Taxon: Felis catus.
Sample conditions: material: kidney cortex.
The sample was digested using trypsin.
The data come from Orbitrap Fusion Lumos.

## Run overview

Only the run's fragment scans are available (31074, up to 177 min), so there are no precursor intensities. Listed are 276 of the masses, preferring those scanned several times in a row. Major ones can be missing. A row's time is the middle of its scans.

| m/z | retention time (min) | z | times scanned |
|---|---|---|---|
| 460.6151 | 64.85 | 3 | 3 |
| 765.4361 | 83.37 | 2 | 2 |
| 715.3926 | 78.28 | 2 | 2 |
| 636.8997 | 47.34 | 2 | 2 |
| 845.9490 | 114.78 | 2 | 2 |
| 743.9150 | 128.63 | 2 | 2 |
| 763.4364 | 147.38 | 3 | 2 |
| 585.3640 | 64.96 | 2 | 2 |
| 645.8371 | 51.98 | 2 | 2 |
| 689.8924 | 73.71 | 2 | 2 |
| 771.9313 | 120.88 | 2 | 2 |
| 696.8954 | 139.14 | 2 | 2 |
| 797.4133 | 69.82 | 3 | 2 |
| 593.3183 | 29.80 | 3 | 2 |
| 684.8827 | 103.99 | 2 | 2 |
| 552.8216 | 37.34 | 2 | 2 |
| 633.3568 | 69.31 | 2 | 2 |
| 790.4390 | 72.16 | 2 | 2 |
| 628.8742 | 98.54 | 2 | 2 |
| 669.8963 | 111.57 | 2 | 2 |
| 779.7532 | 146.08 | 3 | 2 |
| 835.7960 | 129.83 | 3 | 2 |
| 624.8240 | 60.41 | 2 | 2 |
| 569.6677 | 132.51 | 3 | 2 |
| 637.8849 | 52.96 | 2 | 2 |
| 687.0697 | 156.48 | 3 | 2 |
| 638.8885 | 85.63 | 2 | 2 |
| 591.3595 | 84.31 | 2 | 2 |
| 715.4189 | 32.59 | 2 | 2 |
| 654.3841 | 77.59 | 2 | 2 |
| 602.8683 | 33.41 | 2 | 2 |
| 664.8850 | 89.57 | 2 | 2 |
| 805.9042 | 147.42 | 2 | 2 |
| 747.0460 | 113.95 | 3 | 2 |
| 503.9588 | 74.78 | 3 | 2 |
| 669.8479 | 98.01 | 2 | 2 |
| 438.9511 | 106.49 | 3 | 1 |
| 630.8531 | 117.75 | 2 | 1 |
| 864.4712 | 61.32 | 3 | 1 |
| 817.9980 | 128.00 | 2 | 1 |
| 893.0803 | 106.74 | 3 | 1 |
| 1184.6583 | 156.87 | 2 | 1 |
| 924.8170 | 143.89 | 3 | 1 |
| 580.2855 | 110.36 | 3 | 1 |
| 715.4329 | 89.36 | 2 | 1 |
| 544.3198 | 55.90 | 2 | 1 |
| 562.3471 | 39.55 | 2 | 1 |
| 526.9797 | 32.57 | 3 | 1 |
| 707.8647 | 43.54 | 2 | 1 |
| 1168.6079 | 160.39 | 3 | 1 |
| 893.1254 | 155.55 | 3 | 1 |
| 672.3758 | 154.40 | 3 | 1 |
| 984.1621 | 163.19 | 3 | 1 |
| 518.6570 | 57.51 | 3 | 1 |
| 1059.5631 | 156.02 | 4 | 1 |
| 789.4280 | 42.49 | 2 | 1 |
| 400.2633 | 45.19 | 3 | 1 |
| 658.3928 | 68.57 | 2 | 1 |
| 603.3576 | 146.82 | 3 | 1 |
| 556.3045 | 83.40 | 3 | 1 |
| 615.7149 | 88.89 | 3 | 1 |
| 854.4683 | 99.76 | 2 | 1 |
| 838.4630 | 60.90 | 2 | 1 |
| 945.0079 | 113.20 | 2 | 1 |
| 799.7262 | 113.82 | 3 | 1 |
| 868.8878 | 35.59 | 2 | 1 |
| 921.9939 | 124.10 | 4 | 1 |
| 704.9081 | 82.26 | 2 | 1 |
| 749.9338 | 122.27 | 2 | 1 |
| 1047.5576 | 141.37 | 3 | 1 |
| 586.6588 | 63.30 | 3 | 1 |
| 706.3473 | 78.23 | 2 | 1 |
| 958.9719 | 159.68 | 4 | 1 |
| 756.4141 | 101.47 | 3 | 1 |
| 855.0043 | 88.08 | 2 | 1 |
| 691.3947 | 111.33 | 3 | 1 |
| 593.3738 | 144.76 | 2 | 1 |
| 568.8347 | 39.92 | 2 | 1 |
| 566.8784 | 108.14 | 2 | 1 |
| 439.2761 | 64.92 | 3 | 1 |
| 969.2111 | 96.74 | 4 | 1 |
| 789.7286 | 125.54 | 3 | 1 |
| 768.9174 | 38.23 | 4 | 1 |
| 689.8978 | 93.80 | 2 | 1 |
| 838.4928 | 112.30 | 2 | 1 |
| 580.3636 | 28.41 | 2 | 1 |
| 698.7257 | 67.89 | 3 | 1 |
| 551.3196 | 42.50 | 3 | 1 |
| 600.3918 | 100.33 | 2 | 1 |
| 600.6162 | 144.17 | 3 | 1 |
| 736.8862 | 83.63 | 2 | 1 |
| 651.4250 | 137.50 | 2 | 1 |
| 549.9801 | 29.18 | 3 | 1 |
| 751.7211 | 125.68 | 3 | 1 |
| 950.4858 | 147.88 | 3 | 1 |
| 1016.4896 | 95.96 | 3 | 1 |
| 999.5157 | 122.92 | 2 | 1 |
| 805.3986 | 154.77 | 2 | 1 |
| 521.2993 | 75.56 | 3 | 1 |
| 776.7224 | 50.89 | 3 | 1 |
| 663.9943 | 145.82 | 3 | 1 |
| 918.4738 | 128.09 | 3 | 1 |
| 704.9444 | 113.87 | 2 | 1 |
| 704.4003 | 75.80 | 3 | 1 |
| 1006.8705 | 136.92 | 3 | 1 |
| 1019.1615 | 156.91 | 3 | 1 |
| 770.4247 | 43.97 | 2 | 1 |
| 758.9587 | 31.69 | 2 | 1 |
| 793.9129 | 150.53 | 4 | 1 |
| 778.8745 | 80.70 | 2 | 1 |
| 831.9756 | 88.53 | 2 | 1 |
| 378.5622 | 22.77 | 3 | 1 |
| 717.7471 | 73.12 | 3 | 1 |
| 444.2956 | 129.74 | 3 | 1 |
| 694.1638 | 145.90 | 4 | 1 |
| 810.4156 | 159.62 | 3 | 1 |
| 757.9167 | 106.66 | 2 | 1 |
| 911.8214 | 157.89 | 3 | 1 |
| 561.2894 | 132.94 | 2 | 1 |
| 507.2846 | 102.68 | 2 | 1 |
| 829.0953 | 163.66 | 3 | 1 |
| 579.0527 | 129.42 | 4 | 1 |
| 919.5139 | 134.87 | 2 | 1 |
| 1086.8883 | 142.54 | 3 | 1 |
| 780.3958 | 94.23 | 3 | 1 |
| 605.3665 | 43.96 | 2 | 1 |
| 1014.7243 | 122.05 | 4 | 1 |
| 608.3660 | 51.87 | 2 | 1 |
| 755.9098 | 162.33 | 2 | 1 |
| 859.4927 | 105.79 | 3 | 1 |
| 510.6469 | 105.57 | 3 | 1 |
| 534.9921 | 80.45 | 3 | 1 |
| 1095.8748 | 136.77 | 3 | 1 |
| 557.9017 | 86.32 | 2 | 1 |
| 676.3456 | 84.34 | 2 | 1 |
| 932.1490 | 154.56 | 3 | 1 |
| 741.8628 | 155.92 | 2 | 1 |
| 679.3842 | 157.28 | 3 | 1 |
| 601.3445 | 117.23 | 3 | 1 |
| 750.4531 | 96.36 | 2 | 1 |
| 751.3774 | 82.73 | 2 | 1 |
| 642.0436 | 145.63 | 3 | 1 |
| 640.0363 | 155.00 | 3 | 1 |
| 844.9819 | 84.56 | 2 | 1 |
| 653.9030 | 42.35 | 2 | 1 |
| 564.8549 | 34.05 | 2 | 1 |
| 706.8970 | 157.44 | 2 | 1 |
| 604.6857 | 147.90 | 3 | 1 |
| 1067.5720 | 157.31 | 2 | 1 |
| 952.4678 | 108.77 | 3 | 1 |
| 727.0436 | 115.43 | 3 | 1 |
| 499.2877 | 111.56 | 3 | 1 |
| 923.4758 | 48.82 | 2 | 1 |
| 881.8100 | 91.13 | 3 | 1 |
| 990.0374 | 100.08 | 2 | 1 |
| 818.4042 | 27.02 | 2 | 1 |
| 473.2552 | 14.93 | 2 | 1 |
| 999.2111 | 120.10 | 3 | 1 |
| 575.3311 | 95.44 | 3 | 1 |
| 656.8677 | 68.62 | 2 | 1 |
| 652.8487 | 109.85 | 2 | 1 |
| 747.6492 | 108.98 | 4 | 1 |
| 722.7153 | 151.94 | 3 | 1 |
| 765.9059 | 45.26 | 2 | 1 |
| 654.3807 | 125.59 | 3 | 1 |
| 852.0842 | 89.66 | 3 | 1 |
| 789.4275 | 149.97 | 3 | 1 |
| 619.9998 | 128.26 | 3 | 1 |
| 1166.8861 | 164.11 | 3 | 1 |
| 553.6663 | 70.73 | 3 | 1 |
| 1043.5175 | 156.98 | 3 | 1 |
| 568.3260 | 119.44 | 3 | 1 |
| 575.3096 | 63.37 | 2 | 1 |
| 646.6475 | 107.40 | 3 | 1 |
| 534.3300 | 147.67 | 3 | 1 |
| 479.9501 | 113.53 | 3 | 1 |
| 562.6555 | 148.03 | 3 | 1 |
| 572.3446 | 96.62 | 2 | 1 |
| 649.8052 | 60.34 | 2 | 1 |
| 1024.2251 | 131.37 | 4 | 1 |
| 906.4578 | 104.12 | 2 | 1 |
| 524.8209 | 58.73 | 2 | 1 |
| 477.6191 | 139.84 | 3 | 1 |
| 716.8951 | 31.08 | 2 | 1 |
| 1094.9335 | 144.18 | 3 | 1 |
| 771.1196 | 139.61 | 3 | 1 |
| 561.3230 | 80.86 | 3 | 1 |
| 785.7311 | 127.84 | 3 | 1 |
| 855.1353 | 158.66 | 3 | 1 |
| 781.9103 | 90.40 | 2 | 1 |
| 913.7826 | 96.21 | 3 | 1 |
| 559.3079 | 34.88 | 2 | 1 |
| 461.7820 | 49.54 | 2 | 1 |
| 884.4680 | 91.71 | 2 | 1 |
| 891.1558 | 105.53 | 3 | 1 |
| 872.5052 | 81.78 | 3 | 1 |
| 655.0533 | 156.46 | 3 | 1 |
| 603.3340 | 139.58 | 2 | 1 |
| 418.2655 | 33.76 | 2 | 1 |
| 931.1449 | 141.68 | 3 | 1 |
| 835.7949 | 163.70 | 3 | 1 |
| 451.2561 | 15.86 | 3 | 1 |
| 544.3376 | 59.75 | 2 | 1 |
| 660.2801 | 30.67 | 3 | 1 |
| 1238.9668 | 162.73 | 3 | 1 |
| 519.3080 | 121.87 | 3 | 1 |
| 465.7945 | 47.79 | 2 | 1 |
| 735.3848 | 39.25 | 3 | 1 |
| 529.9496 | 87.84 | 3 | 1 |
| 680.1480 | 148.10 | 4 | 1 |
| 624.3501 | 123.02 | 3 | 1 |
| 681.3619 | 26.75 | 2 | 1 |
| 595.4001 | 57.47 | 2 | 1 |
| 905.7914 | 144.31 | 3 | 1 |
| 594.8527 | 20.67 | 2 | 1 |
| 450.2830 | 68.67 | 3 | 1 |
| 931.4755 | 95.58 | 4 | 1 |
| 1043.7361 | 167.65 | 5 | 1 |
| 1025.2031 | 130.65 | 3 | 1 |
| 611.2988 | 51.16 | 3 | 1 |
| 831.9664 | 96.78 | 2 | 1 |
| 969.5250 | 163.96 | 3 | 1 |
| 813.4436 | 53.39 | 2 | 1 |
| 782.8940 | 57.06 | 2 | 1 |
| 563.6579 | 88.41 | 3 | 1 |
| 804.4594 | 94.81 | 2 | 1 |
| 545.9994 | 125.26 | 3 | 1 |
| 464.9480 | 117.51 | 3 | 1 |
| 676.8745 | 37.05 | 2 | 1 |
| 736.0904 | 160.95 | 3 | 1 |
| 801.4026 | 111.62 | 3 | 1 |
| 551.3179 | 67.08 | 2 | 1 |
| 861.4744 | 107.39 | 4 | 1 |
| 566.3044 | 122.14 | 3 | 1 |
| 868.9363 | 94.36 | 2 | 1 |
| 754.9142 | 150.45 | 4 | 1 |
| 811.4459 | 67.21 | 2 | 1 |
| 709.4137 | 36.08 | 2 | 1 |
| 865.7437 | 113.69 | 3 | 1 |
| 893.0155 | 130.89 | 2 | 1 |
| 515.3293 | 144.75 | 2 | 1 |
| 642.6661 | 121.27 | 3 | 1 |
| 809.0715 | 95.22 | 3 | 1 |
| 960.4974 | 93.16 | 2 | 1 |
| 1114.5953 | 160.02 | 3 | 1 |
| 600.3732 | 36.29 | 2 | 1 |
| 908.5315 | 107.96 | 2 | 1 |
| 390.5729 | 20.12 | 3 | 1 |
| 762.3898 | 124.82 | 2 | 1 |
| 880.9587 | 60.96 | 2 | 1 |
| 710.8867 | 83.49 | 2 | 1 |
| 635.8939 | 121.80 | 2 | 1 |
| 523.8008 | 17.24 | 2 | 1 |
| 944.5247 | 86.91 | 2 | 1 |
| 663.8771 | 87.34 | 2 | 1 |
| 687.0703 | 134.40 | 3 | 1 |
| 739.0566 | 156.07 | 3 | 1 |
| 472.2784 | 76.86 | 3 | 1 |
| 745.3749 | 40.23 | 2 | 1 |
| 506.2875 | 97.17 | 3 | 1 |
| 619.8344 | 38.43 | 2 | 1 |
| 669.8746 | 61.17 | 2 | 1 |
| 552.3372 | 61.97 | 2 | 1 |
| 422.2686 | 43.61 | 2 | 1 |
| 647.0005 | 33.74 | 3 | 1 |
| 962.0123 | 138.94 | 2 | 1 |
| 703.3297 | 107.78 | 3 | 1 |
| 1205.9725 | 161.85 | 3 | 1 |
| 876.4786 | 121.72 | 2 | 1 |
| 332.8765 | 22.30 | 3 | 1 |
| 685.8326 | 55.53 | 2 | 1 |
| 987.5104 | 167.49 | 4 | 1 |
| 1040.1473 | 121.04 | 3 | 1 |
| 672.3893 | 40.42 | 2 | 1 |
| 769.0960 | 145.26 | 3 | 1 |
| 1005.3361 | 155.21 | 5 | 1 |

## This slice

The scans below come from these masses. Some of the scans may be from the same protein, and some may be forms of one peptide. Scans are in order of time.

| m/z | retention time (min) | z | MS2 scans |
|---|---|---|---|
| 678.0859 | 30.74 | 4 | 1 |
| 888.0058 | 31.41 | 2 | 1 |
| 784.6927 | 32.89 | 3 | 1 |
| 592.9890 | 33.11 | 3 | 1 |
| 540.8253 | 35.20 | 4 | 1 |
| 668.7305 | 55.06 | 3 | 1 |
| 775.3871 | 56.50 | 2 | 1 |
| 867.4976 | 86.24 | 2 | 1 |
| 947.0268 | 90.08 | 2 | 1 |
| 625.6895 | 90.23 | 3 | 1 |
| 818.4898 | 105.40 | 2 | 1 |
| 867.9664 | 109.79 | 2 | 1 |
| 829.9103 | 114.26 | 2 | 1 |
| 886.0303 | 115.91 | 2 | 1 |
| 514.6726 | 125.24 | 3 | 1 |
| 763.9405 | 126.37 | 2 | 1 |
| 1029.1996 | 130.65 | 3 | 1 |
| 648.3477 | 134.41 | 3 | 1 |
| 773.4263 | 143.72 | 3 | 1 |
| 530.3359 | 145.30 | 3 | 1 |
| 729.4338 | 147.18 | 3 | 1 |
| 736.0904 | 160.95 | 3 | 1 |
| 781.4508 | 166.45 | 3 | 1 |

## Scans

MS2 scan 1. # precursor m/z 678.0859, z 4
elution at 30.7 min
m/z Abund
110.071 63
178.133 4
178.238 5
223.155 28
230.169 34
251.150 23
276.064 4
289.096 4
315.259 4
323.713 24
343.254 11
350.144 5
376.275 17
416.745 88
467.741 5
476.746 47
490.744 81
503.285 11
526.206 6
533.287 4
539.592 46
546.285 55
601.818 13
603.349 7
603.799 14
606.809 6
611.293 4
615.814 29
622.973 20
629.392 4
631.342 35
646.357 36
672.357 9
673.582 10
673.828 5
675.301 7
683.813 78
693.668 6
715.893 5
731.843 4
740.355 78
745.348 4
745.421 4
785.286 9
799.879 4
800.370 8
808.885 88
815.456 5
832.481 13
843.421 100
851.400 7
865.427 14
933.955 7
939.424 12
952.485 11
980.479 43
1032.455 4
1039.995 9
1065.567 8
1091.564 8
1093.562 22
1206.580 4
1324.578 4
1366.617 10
Peptide: [+229.1629]-LC[+57.0215]QPDHIHIC[+57.0215]DGSDGENRK[+229.1629] (high, 99%)
Peak identities: {"376.275": "y1", "323.713": "y3 2+", "832.481": "y5", "416.745": "y5 2+", "1091.564": "y8", "546.285": "y8 2+", "1206.580": "y9", "603.799": "y9 2+", "1366.617": "y10", "683.813": "y10 2+", "740.355": "y11 2+", "808.885": "y12 2+", "539.592": "y12 3+", "865.427": "y13 2+", "933.955": "y14 2+", "622.973": "y14 3+", "1039.995": "y16 2+", "693.668": "y16 3+", "343.254": "b1", "503.285": "b2", "631.342": "b3", "843.421": "b5", "980.479": "b6", "490.744": "b6 2+", "1093.562": "b7", "615.814": "b8 2+", "672.357": "b9 2+", "939.424": "b14 2+", "1032.455": "b16 2+", "629.392": "y3-NH3", "815.456": "y5-NH3", "675.301": "y10-NH3 2+", "731.843": "y11-NH3 2+", "799.879": "y12-H2O 2+", "800.370": "y12-NH3 2+", "606.809": "b8-H2O 2+", "315.259": "a1", "603.349": "a3", "952.485": "a6", "1065.567": "a7", "673.582": "parent-H2O 4+", "673.828": "parent-NH3 4+", "223.155": "int HI-CO", "251.150": "int HI", "276.064": "int C[+57.0215]D", "289.096": "int C[+57.0215]Q", "350.144": "int PDH", "526.206": "int HIC[+57.0215]D", "110.071": "immonium H", "230.169": "cleaved tag"}

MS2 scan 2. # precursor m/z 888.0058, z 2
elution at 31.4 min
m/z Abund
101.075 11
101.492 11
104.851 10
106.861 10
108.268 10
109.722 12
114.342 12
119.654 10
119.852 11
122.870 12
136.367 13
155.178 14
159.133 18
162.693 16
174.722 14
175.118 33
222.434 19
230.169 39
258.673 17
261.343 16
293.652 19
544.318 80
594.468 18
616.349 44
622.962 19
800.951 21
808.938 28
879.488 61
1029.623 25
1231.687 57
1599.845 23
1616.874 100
Peptide: [+229.1629]-AEK[+229.1629]ELSDQIQR (fairly high, 85%) / something else (very low, 15%)
Peak identities: {"175.118": "y1", "544.318": "y4", "1029.623": "b5", "1231.687": "b7", "616.349": "b7 2+", "800.951": "b10 2+", "879.488": "parent-NH3 2+", "230.169": "cleaved tag"}

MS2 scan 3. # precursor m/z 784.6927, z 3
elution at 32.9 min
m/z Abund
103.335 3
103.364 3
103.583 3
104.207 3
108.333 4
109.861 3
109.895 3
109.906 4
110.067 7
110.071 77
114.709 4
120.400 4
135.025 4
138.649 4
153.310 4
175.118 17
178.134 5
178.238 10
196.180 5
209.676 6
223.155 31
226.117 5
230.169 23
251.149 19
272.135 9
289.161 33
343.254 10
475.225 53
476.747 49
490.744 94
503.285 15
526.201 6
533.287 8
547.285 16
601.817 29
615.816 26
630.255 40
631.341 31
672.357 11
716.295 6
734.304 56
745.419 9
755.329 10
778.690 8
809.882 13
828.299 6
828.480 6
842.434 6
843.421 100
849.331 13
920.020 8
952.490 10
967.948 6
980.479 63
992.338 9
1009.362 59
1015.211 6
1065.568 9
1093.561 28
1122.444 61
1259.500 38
Against scan 1, the neutral mass is about 357.26 Da lighter. The peaks in common include that scan's b2, b3, b5, b6, b6 2+, b7, b8 2+ and b9 2+. Moved by the same mass, divided by the ion's charge: scan 1's y5 to 475.225 (y4 here), y8 to 734.304 (y7 here), y9 to 849.331 (y8 here), y10 to 1009.362 (y9 here), y12 2+ to 630.255 (y11 2+ here).
Peptide: [+229.1629]-LC[+57.0215]QPDHIHIC[+57.0215]DGSDGENR (high, 99%)
Peak identities: {"175.118": "y1", "289.161": "y2", "475.225": "y4", "734.304": "y7", "849.331": "y8", "1009.362": "y9", "1122.444": "y10", "1259.500": "y11", "630.255": "y11 2+", "755.329": "y13 2+", "343.254": "b1", "503.285": "b2", "631.341": "b3", "843.421": "b5", "980.479": "b6", "490.744": "b6 2+", "1093.561": "b7", "547.285": "b7 2+", "615.816": "b8 2+", "672.357": "b9 2+", "809.882": "b11 2+", "272.135": "y2-NH3", "716.295": "y7-H2O", "992.338": "y9-NH3", "952.490": "a6", "1065.568": "a7", "778.690": "parent-H2O 3+", "223.155": "int HI-CO", "226.117": "int QP", "251.149": "int HI", "110.071": "immonium H", "230.169": "cleaved tag"}

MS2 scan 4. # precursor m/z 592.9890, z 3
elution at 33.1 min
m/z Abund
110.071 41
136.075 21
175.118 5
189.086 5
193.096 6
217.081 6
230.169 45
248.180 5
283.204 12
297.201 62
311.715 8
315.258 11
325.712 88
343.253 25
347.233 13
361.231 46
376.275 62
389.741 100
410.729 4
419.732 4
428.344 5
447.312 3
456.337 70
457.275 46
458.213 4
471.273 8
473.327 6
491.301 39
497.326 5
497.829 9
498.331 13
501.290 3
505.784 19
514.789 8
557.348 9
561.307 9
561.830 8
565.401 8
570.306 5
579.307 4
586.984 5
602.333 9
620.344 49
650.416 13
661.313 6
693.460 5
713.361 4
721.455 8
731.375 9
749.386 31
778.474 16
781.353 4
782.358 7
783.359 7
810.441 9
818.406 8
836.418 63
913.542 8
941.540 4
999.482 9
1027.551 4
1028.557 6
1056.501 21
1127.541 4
Peptide: [+229.1629]-IIHGAGYSEEDK[+229.1629] (high, 99%)
Peak identities: {"376.275": "y1", "491.301": "y2", "620.344": "y3", "749.386": "y4", "836.418": "y5", "999.482": "y6", "1056.501": "y7", "1127.541": "y8", "661.313": "y10 2+", "343.253": "b1", "456.337": "b2", "297.201": "b3 2+", "650.416": "b4", "325.712": "b4 2+", "721.455": "b5", "361.231": "b5 2+", "778.474": "b6", "389.741": "b6 2+", "941.540": "b7", "471.273": "b7 2+", "514.789": "b8 2+", "579.307": "b9 2+", "602.333": "y3-H2O", "731.375": "y4-H2O", "818.406": "y5-H2O", "505.784": "b8-H2O 2+", "570.306": "b9-H2O 2+", "315.258": "a1", "428.344": "a2", "565.401": "a3", "693.460": "a5", "913.542": "a7", "586.984": "parent-H2O 3+", "189.086": "int SE-CO", "217.081": "int SE", "110.071": "immonium H", "136.075": "immonium Y", "230.169": "cleaved tag"}

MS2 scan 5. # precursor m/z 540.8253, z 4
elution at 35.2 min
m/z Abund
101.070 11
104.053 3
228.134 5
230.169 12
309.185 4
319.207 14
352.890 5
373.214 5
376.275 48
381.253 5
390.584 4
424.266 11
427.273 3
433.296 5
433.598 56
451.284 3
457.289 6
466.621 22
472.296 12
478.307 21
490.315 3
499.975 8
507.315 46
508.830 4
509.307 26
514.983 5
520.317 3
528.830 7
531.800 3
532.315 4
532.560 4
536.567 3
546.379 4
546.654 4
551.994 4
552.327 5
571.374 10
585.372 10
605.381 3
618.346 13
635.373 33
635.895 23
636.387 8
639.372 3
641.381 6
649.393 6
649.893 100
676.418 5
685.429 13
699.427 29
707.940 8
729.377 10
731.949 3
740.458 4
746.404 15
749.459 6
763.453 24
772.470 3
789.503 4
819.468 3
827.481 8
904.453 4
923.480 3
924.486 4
Peptide: [+229.1629]-RK[+229.1629]PDTIEVQQMK[+229.1629] (high, 99%)
Peak identities: {"376.275": "y1", "507.315": "y2", "635.373": "y3", "478.307": "b4 2+", "319.207": "b4 3+", "528.830": "b5 2+", "352.890": "b5 3+", "585.372": "b6 2+", "390.584": "b6 3+", "649.893": "b7 2+", "433.598": "b7 3+", "699.427": "b8 2+", "466.621": "b8 3+", "763.453": "b9 2+", "509.307": "b9 3+", "827.481": "b10 2+", "551.994": "b10 3+", "618.346": "y3-NH3", "746.404": "y4-NH3", "520.317": "b5-NH3 2+", "641.381": "b7-NH3 2+", "536.567": "parent-NH3 4+", "228.134": "int VQ", "101.070": "immonium Q", "104.053": "immonium M", "230.169": "cleaved tag", "552.327": "b10 3+ M+1"}

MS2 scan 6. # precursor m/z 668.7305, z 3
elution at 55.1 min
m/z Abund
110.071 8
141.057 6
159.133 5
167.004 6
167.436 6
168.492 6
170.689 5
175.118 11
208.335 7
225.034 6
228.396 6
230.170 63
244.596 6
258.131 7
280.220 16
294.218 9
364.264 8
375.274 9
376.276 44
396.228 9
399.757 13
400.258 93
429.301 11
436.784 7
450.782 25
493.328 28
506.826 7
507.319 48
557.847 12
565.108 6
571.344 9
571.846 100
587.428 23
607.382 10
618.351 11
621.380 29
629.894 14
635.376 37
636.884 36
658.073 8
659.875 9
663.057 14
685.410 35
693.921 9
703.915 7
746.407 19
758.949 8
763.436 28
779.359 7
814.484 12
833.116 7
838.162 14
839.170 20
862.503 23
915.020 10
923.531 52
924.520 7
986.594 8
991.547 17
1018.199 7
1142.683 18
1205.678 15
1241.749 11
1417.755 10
Relative to scan 5, the neutral mass is about 156.10 Da lighter. Shared peaks include scan 5's y1, y2 and y3. Moved by the same mass, divided by the ion's charge: that scan's b4 2+ to 400.258 (b3 2+ here), b5 2+ to 450.782 (b4 2+ here), b7 2+ to 571.846 (b6 2+ here), b8 2+ to 621.380 (b7 2+ here), b9 2+ to 685.410 (b8 2+ here).
Peptide: [+229.1629]-K[+229.1629]PDTIEVQQMK[+229.1629] (high, 99%)
Peak identities: {"376.276": "y1", "507.319": "y2", "635.376": "y3", "763.436": "y4", "862.503": "y5", "991.547": "y6", "1205.678": "y8", "1417.755": "y10", "587.428": "b1", "294.218": "b1 2+", "400.258": "b3 2+", "450.782": "b4 2+", "1142.683": "b6", "571.846": "b6 2+", "1241.749": "b7", "621.380": "b7 2+", "685.410": "b8 2+", "618.351": "y3-NH3", "746.407": "y4-NH3", "663.057": "parent-NH3 3+", "230.170": "cleaved tag"}

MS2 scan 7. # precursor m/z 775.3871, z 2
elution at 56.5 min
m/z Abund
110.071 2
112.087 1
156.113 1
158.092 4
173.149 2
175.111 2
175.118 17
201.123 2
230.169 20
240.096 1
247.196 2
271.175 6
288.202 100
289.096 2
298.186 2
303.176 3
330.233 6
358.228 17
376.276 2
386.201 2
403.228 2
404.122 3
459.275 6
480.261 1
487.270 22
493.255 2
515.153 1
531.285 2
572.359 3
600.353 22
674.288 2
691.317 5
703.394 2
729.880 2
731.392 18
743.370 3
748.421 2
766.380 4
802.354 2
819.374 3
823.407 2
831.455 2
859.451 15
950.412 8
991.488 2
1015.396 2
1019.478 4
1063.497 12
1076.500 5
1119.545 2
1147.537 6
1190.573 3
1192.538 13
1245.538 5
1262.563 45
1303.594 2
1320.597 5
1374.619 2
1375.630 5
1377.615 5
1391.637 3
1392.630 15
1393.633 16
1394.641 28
Peptide: [+229.1629]-QELMQC[+57.0215]GADLR (high, 99%)
Peak identities: {"175.118": "y1", "288.202": "y2", "403.228": "y3", "531.285": "y5", "691.317": "y6", "819.374": "y7", "950.412": "y8", "1063.497": "y9", "1192.538": "y10", "358.228": "b1", "487.270": "b2", "600.353": "b3", "731.392": "b4", "859.451": "b5", "1019.478": "b6", "1076.500": "b7", "1147.537": "b8", "1262.563": "b9", "158.092": "y1-NH3", "271.175": "y2-NH3", "386.201": "y3-NH3", "674.288": "y6-NH3", "802.354": "y7-NH3", "1245.538": "b9-NH3", "330.233": "a1", "459.275": "a2", "572.359": "a3", "703.394": "a4", "831.455": "a5", "991.488": "a6", "1119.545": "a8", "766.380": "parent-H2O 2+", "289.096": "int QC[+57.0215]", "404.122": "int C[+57.0215]GAD", "112.087": "immonium R-NH3", "230.169": "cleaved tag"}

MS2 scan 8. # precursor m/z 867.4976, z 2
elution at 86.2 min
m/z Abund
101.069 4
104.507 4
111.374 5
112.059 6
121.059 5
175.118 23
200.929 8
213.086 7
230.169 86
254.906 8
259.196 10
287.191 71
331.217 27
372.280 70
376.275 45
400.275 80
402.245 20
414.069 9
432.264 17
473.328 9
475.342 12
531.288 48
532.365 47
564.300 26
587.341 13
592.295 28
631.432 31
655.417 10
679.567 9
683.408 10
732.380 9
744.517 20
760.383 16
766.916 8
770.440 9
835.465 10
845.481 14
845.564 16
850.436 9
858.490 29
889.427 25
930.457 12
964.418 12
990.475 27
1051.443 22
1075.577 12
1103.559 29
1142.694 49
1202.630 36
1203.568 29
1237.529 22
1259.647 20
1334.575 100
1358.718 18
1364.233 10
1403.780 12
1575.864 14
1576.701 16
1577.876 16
Peptide: [+229.1629]-TTC[+57.0215]PAETLVGVK[+229.1629] (high, 99%)
Peak identities: {"376.275": "y1", "475.342": "y2", "532.365": "y3", "631.432": "y4", "744.517": "y5", "845.564": "y6", "1142.694": "y9", "1403.780": "y11", "331.217": "b1", "432.264": "b2", "592.295": "b3", "760.383": "b5", "889.427": "b6", "990.475": "b7", "1103.559": "b8", "1202.630": "b9", "1259.647": "b10", "1358.718": "b11", "564.300": "a3", "858.490": "parent-H2O 2+", "230.169": "cleaved tag"}
Apparently also in the isolation window: [+229.1629]-GLPWSC[+57.0215]SADEVQR, 2+, precursor 867.43. Ions: y1 175.118, b2 400.275, y3 402.245, y4 531.288, b4 683.408, b5 770.440, y8 964.418, y9 1051.443, b9 1203.568, y10 1237.529, y11 1334.575

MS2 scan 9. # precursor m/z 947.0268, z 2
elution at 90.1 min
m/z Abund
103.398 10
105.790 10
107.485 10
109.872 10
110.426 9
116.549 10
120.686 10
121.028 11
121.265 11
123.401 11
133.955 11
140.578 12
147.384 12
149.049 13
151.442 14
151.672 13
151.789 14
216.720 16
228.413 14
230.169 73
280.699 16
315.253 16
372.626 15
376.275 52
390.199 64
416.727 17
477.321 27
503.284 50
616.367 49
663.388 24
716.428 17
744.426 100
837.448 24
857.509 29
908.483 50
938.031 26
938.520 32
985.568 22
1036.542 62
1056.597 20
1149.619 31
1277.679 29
Peptide: [+229.1629]-C[+57.0215]LLQIQASSGETK[+229.1629] (high, 99%)
Peak identities: {"376.275": "y1", "477.321": "y2", "663.388": "y4", "837.448": "y6", "908.483": "y7", "1036.542": "y8", "1149.619": "y9", "1277.679": "y10", "390.199": "b1", "503.284": "b2", "616.367": "b3", "744.426": "b4", "857.509": "b5", "985.568": "b6", "1056.597": "b7", "716.428": "a4", "938.031": "parent-H2O 2+", "938.520": "parent-NH3 2+", "230.169": "cleaved tag"}

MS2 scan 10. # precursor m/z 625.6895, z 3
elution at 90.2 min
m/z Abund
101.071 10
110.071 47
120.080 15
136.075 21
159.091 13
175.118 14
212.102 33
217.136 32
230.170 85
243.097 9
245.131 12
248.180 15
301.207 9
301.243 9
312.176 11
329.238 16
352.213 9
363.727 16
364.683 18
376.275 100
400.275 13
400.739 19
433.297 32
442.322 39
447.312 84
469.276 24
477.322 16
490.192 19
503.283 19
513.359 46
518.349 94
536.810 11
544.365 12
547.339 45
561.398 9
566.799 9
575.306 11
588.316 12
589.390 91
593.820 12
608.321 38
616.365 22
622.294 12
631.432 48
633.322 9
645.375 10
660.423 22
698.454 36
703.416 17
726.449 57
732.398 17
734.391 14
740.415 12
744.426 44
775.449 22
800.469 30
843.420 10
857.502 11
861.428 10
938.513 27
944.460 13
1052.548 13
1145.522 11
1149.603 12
Peptide: [+229.1629]-VLFHPNYDINGK[+229.1629] (high, 99%)
Peak identities: {"376.275": "y1", "433.297": "y2", "547.339": "y3", "660.423": "y4", "775.449": "y5", "938.513": "y6", "1052.548": "y7", "1149.603": "y8", "575.306": "y8 2+", "329.238": "b1", "442.322": "b2", "589.390": "b3", "726.449": "b4", "363.727": "b4 2+", "469.276": "b6 2+", "608.321": "b8 2+", "566.799": "y8-NH3 2+", "301.243": "a1", "561.398": "a3", "698.454": "a4", "212.102": "int PN", "490.192": "int PNYD", "110.071": "immonium H", "120.080": "immonium F", "136.075": "immonium Y", "230.170": "cleaved tag"}

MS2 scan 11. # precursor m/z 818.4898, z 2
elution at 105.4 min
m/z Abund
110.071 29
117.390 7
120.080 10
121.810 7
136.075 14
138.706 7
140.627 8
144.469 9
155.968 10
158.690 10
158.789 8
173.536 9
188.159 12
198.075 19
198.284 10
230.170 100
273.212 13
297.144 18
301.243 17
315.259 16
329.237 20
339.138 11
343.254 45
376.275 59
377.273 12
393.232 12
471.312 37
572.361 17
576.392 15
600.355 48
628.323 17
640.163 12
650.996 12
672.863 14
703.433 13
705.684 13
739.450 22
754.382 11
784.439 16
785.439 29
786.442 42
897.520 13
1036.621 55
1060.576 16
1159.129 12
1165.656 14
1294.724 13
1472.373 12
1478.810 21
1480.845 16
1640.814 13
Peptide: [+229.1629]-LQEPSLYTVK[+229.1629] (high, 99%)
Peak identities: {"376.275": "y1", "576.392": "y3", "739.450": "y4", "1036.621": "y7", "1165.656": "y8", "343.254": "b1", "471.312": "b2", "600.355": "b3", "784.439": "b5", "897.520": "b6", "1060.576": "b7", "315.259": "a1", "572.361": "a3", "136.075": "immonium Y", "230.170": "cleaved tag"}

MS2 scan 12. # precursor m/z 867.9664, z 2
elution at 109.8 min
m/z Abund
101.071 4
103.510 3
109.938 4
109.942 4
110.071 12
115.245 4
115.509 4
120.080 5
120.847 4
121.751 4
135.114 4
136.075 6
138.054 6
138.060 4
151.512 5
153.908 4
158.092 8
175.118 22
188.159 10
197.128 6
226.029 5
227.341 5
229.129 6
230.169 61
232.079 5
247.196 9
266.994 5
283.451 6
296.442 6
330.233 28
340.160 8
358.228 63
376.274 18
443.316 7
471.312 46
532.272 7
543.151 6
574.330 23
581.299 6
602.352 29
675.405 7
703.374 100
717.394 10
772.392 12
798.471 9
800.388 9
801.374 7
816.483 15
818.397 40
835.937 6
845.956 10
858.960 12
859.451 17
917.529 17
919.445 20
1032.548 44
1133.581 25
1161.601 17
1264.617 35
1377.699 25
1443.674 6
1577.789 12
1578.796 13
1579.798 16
Peptide: [+229.1629]-QLMTLTN[+0.9840]ELSQAR (high, 99%)
Peak identities: {"175.118": "y1", "574.330": "y5", "703.374": "y6", "818.397": "y7", "919.445": "y8", "1133.581": "y10", "1264.617": "y11", "1377.699": "y12", "358.228": "b1", "471.312": "b2", "602.352": "b3", "816.483": "b5", "917.529": "b6", "1032.548": "b7", "1161.601": "b8", "158.092": "y1-NH3", "229.129": "y2-NH3", "800.388": "y7-H2O", "801.374": "y7-NH3", "798.471": "b5-H2O", "330.233": "a1", "443.316": "a2", "858.960": "parent-H2O 2+", "859.451": "parent-NH3 2+", "101.071": "immonium Q", "230.169": "cleaved tag"}

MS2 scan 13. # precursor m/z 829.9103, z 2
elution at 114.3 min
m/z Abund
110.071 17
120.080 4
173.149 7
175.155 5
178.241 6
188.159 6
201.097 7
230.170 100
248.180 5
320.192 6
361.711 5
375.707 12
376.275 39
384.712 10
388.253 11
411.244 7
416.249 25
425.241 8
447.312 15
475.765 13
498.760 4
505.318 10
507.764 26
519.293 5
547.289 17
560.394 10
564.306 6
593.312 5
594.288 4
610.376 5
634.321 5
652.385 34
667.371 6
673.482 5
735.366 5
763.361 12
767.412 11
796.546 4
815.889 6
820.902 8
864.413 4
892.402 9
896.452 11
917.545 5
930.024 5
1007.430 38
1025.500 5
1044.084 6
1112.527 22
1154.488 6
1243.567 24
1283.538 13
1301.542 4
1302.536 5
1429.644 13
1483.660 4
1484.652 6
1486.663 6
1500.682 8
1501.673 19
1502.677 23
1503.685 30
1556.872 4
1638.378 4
Peptide: [+229.1629]-WMSEEDFEK[+229.1629] (high, 99%)
Peak identities: {"376.275": "y1", "505.318": "y2", "652.385": "y3", "767.412": "y4", "896.452": "y5", "1025.500": "y6", "1112.527": "y7", "1243.567": "y8", "416.249": "b1", "547.289": "b2", "634.321": "b3", "763.361": "b4", "892.402": "b5", "1007.430": "b6", "1283.538": "b8", "388.253": "a1", "519.293": "a2", "735.366": "a4", "864.413": "a5", "820.902": "parent-H2O 2+", "120.080": "immonium F", "230.170": "cleaved tag"}

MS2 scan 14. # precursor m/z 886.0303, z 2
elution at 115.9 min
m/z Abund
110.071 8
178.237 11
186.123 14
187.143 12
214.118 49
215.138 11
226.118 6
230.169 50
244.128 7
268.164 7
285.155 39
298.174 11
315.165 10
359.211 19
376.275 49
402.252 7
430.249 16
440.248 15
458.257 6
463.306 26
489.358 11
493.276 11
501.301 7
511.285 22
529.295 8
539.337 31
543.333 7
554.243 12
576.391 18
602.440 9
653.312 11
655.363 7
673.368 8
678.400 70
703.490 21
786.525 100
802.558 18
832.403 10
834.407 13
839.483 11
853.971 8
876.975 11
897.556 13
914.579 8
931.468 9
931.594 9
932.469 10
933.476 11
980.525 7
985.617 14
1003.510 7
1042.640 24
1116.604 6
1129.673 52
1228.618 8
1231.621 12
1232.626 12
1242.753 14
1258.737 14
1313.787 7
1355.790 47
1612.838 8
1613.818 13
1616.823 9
Peptide: TLTAAAISGAQPLLSK[+229.1629] (high, 99%)
Peak identities: {"376.275": "y1", "463.306": "y2", "576.391": "y3", "786.525": "y5", "914.579": "y6", "985.617": "y7", "1042.640": "y8", "1129.673": "y9", "1242.753": "y10", "1313.787": "y11", "215.138": "b2", "458.257": "b5", "529.295": "b6", "897.556": "y6-NH3", "298.174": "b3-H2O", "440.248": "b5-H2O", "511.285": "b6-H2O", "187.143": "a2", "501.301": "a6", "214.118": "int AAA", "226.118": "int TAA-H2O", "244.128": "int TAA", "315.165": "int TAAA", "230.169": "cleaved tag"}

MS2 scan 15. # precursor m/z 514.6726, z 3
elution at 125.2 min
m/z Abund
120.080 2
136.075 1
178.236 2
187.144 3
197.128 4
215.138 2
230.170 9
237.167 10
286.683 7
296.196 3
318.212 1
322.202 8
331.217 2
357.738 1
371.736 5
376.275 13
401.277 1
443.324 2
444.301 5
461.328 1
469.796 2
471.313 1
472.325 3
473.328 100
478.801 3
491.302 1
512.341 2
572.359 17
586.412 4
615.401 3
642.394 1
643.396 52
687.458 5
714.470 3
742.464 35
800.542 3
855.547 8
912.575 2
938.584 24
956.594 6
Peptide: [+229.1629]-AATVVARGPLK[+229.1629] isolated at M+1 (very low, 35%) / something else (medium, 65%)
Peak identities: {"376.275": "y1", "586.412": "y3", "572.359": "b4", "742.464": "b6", "472.325": "y2-NH3", "714.470": "a6", "230.170": "cleaved tag"}

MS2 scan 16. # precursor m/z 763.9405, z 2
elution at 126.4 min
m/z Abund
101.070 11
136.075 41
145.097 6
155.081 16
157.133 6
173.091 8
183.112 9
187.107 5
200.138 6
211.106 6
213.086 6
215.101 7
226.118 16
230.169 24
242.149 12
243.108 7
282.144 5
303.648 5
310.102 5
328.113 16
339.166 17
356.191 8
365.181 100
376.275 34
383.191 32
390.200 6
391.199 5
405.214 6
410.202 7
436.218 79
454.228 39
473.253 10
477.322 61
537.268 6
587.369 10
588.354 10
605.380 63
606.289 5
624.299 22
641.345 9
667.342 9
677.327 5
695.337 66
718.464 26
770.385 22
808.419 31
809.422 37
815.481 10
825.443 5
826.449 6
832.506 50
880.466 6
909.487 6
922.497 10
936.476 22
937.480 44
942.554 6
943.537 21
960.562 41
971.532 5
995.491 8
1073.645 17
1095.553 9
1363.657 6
Peptide: no peptide assigned

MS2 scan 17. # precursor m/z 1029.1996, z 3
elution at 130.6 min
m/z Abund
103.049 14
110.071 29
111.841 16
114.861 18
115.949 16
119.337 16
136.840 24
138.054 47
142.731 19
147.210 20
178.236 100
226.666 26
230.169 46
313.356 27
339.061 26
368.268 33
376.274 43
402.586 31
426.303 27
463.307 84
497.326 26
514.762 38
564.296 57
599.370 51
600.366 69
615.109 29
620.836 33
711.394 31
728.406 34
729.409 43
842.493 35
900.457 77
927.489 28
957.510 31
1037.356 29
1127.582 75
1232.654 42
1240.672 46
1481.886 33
Peptide: [+229.1629]-AGLQEGDQVLAVNDVDFQDIEHSK[+229.1629] (high, 99%)
Peak identities: {"376.274": "y1", "463.307": "y2", "600.366": "y3", "729.409": "y4", "842.493": "y5", "957.510": "y6", "1232.654": "y8", "599.370": "b4", "728.406": "b5", "900.457": "b7", "1127.582": "b9", "1240.672": "b10", "711.394": "b5-NH3", "110.071": "immonium H", "230.169": "cleaved tag"}

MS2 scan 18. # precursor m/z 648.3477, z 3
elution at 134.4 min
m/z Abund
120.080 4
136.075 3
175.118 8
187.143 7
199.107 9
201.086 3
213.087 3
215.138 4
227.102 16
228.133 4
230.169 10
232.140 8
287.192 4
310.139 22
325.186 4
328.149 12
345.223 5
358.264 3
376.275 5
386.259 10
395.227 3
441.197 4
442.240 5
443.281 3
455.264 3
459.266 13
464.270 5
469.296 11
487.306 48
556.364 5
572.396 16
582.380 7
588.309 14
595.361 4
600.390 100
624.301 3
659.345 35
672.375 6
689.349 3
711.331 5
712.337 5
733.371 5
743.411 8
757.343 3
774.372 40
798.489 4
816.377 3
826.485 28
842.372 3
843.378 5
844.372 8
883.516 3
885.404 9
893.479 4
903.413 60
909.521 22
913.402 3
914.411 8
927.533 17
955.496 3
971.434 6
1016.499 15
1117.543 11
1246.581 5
Peptide: [+229.1629]-GVTLPETIEDAENLGR (high, 99%)
Peak identities: {"175.118": "y1", "232.140": "y2", "345.223": "y3", "459.266": "y4", "588.309": "y5", "659.345": "y6", "774.372": "y7", "903.413": "y8", "1016.499": "y9", "1117.543": "y10", "1246.581": "y11", "287.192": "b1", "386.259": "b2", "487.306": "b3", "600.390": "b4", "826.485": "b6", "927.533": "b7", "442.240": "y4-NH3", "757.343": "y7-NH3", "885.404": "y8-H2O", "469.296": "b3-H2O", "582.380": "b4-H2O", "909.521": "b7-H2O", "358.264": "a2", "572.396": "a4", "798.489": "a6", "187.143": "int TL-CO", "199.107": "int PE-CO", "201.086": "int AE", "215.138": "int TL", "227.102": "int PE", "228.133": "int NL", "310.139": "int PET-H2O", "328.149": "int PET", "230.169": "cleaved tag"}

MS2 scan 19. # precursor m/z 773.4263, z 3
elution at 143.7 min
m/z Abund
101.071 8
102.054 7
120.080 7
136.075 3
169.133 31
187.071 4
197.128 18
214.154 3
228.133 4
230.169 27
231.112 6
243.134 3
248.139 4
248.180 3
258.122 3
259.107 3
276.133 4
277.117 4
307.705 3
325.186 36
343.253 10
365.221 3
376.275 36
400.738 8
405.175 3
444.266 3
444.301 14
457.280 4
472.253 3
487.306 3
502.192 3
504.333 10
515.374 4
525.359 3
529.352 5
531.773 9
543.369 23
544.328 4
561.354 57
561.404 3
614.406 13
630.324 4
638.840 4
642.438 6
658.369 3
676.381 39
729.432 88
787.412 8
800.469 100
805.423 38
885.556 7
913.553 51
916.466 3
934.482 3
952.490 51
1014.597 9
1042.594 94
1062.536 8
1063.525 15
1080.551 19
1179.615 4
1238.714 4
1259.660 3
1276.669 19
Peptide: [+229.1629]-LTVADALEPVQFEDGQK[+229.1629] (high, 99%)
Peak identities: {"376.275": "y1", "504.333": "y2", "561.354": "y3", "676.381": "y4", "805.423": "y5", "952.490": "y6", "1080.551": "y7", "1179.615": "y8", "1276.669": "y9", "638.840": "y9 2+", "343.253": "b1", "444.301": "b2", "543.369": "b3", "614.406": "b4", "729.432": "b5", "800.469": "b6", "913.553": "b7", "1042.594": "b8", "1238.714": "b10", "487.306": "y2-NH3", "544.328": "y3-NH3", "658.369": "y4-H2O", "787.412": "y5-H2O", "934.482": "y6-H2O", "1062.536": "y7-H2O", "1063.525": "y7-NH3", "531.773": "y7-H2O 2+", "630.324": "y9-NH3 2+", "525.359": "b3-H2O", "515.374": "a3", "885.556": "a7", "1014.597": "a8", "169.133": "int PV-CO", "187.071": "int AD", "197.128": "int PV", "228.133": "int VQ", "243.134": "int LE", "248.139": "int QF-CO", "259.107": "int FE-H2O", "276.133": "int QF", "277.117": "int FE", "325.186": "int PVQ", "405.175": "int QFE", "472.253": "int PVQF", "101.071": "immonium Q", "102.054": "immonium E", "120.080": "immonium F", "230.169": "cleaved tag"}

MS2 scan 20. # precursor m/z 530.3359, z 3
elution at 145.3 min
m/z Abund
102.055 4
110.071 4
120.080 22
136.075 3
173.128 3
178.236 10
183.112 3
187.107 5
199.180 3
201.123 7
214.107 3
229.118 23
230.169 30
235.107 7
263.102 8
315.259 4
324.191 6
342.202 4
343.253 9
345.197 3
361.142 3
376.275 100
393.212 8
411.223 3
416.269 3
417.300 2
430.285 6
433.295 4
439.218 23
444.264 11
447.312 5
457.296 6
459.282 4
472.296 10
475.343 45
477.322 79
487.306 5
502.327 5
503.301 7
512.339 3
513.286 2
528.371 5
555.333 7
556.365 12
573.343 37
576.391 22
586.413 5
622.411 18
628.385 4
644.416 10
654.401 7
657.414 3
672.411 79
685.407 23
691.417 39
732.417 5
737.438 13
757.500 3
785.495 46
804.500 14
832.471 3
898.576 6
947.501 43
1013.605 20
Peptide: [+229.1629]-LETVILDVTK[+229.1629] (high, 99%)
Peak identities: {"376.275": "y1", "477.322": "y2", "576.391": "y3", "691.417": "y4", "804.500": "y5", "343.253": "b1", "472.296": "b2", "573.343": "b3", "672.411": "b4", "785.495": "b5", "898.576": "b6", "1013.605": "b7", "555.333": "b3-H2O", "654.401": "b4-H2O", "315.259": "a1", "644.416": "a4", "757.500": "a5", "173.128": "int TV-CO", "183.112": "int TV-H2O", "201.123": "int TV", "229.118": "int LD", "342.202": "int ILD", "102.055": "immonium E", "230.169": "cleaved tag"}

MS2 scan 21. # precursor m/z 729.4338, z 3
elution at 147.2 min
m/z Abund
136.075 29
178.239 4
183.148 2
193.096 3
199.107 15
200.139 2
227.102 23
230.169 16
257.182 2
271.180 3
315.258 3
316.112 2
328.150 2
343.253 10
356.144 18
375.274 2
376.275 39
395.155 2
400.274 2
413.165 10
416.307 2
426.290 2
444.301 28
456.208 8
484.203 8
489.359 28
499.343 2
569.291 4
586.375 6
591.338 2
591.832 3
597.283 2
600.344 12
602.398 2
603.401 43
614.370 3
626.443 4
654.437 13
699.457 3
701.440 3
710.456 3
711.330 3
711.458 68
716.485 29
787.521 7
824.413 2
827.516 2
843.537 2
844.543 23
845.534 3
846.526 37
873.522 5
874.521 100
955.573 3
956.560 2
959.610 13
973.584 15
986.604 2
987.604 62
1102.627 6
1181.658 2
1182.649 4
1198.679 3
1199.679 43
Peptide: [+229.1629]-LTPIGYIPEEGALNLK[+229.1629] (high, 99%)
Peak identities: {"376.275": "y1", "489.359": "y2", "603.401": "y3", "716.485": "y4", "787.521": "y5", "844.543": "y6", "973.584": "y7", "1102.627": "y8", "1199.679": "y9", "600.344": "y9 2+", "343.253": "b1", "444.301": "b2", "654.437": "b4", "711.458": "b5", "874.521": "b6", "987.604": "b7", "586.375": "y3-NH3", "699.457": "y4-NH3", "827.516": "y6-NH3", "955.573": "y7-H2O", "956.560": "y7-NH3", "1182.649": "y9-NH3", "591.338": "y9-H2O 2+", "591.832": "y9-NH3 2+", "426.290": "b2-H2O", "315.258": "a1", "416.307": "a2", "626.443": "a4", "846.526": "a6", "959.610": "a7", "199.107": "int TP", "227.102": "int PE", "316.112": "int EEG", "356.144": "int PEE", "413.165": "int PEEG", "484.203": "int PEEGA", "597.283": "int PEEGAL", "136.075": "immonium Y", "230.169": "cleaved tag"}

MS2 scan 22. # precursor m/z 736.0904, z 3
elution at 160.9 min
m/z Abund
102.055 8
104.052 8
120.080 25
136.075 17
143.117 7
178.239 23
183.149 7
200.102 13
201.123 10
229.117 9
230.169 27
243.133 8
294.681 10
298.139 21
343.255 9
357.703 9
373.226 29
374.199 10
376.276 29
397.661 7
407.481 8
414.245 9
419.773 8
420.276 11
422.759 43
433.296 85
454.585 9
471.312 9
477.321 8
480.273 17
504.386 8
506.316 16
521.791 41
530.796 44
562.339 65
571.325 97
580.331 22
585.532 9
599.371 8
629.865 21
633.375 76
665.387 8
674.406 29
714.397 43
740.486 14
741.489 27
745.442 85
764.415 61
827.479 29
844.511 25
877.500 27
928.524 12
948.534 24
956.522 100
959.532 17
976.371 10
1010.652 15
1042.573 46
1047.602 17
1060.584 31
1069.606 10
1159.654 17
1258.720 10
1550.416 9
Peptide: [+229.1629]-LYPAAVDTVVAIMAEGK[+229.1629] (high, 99%)
Peak identities: {"376.276": "y1", "433.296": "y2", "562.339": "y3", "633.375": "y4", "764.415": "y5", "877.500": "y6", "948.534": "y7", "1047.602": "y8", "343.255": "b1", "506.316": "b2", "674.406": "b4", "745.442": "b5", "844.511": "b6", "959.532": "b7", "1060.584": "b8", "1159.654": "b9", "1258.720": "b10", "374.199": "y5-NH3 2+", "1042.573": "b8-H2O", "201.123": "int TV", "102.055": "immonium E", "104.052": "immonium M", "136.075": "immonium Y", "230.169": "cleaved tag"}

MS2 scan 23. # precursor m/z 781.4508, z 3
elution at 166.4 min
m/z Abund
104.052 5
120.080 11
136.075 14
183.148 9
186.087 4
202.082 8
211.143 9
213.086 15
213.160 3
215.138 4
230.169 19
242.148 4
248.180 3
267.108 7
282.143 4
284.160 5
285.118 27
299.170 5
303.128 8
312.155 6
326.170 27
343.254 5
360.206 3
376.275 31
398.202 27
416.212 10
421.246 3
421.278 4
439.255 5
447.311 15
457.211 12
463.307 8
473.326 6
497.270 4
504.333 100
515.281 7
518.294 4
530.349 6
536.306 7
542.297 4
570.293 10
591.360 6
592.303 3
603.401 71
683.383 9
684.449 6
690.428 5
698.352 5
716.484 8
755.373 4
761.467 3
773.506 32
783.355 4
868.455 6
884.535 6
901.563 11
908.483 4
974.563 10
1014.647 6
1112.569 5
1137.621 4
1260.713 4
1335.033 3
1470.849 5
Peptide: NSTIVFPLPIDMLQGIVGAK[+229.1629] (high, 99%)
Peak identities: {"376.275": "y1", "447.311": "y2", "504.333": "y3", "603.401": "y4", "716.484": "y5", "773.506": "y6", "901.563": "y7", "1014.647": "y8", "1260.713": "y10", "1470.849": "y12", "202.082": "b2", "303.128": "b3", "416.212": "b4", "515.281": "b5", "884.535": "y7-NH3", "285.118": "b3-H2O", "398.202": "b4-H2O", "497.270": "b5-H2O", "183.148": "int PL-CO", "186.087": "int QG", "211.143": "int PL", "213.160": "int IV", "215.138": "int TI", "242.148": "int LQ", "299.170": "int LQG", "326.170": "int PID", "421.278": "int PLPI", "439.255": "int LPID", "457.211": "int PIDM", "536.306": "int PLPID", "570.293": "int PIDML", "698.352": "int PIDMLQ", "104.052": "immonium M", "120.080": "immonium F", "230.169": "cleaved tag"}

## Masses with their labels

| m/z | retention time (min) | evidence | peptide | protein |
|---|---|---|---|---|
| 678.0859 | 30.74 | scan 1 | [+229.1629]-LC[+57.0215]QPDHIHIC[+57.0215]DGSDGENRK[+229.1629] | PCK1 |
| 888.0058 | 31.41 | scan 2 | [+229.1629]-AEK[+229.1629]ELSDQIQR | EZR |
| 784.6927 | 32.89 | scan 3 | [+229.1629]-LC[+57.0215]QPDHIHIC[+57.0215]DGSDGENR | PCK1 |
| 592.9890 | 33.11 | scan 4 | [+229.1629]-IIHGAGYSEEDK[+229.1629] | GNA11 |
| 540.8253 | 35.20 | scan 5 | [+229.1629]-RK[+229.1629]PDTIEVQQMK[+229.1629] | EZR |
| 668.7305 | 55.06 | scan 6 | [+229.1629]-K[+229.1629]PDTIEVQQMK[+229.1629] | EZR |
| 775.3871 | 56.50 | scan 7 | [+229.1629]-QELMQC[+57.0215]GADLR | UPP1 |
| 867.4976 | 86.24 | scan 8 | [+229.1629]-TTC[+57.0215]PAETLVGVK[+229.1629] | AKAP12 |
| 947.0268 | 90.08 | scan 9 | [+229.1629]-C[+57.0215]LLQIQASSGETK[+229.1629] | SLC25A20 |
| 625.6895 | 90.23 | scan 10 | [+229.1629]-VLFHPNYDINGK[+229.1629] | CFB |
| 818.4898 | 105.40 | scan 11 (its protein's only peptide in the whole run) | [+229.1629]-LQEPSLYTVK[+229.1629] | COPZ2 (rests on one peptide) |
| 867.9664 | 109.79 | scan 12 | [+229.1629]-QLMTLTN[+0.9840]ELSQAR | EZR |
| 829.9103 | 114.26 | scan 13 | [+229.1629]-WMSEEDFEK[+229.1629] | PCK1 |
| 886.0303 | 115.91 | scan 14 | TLTAAAISGAQPLLSK[+229.1629] | PLIN3 |
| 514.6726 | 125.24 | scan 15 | [+229.1629]-AATVVARGPLK[+229.1629] isolated at M+1 (only a guess) | PRKAR1A, if the peptide is right |
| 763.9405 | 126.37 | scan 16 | unknown | - |
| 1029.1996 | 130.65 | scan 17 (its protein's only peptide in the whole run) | [+229.1629]-AGLQEGDQVLAVNDVDFQDIEHSK[+229.1629] | PDZD11 (rests on one peptide) |
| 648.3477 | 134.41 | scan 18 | [+229.1629]-GVTLPETIEDAENLGR | SLC22A1 |
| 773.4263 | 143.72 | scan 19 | [+229.1629]-LTVADALEPVQFEDGQK[+229.1629] | PRKAR1A |
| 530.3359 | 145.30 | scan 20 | [+229.1629]-LETVILDVTK[+229.1629] | RDH16 |
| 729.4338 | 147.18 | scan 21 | [+229.1629]-LTPIGYIPEEGALNLK[+229.1629] | PCK1 |
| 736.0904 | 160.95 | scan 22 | [+229.1629]-LYPAAVDTVVAIMAEGK[+229.1629] | MCTS1 |
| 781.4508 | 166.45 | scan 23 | NSTIVFPLPIDMLQGIVGAK[+229.1629] | STOM |

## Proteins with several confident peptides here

- Scans 1, 3, 13 and 21: 4 peptides of Phosphoenolpyruvate carboxykinase, cytosolic [GTP] (PCK1, A0ABI7WKA3). These scans cover residues 37-55, 116-124 and 552-567 of its 622 residues.
- Scans 2, 5, 6 and 12: 4 peptides of FERM domain-containing protein (EZR, A0ABI7YAT5). These scans cover residues 295-306, 361-371 and 530-542 of its 586 residues.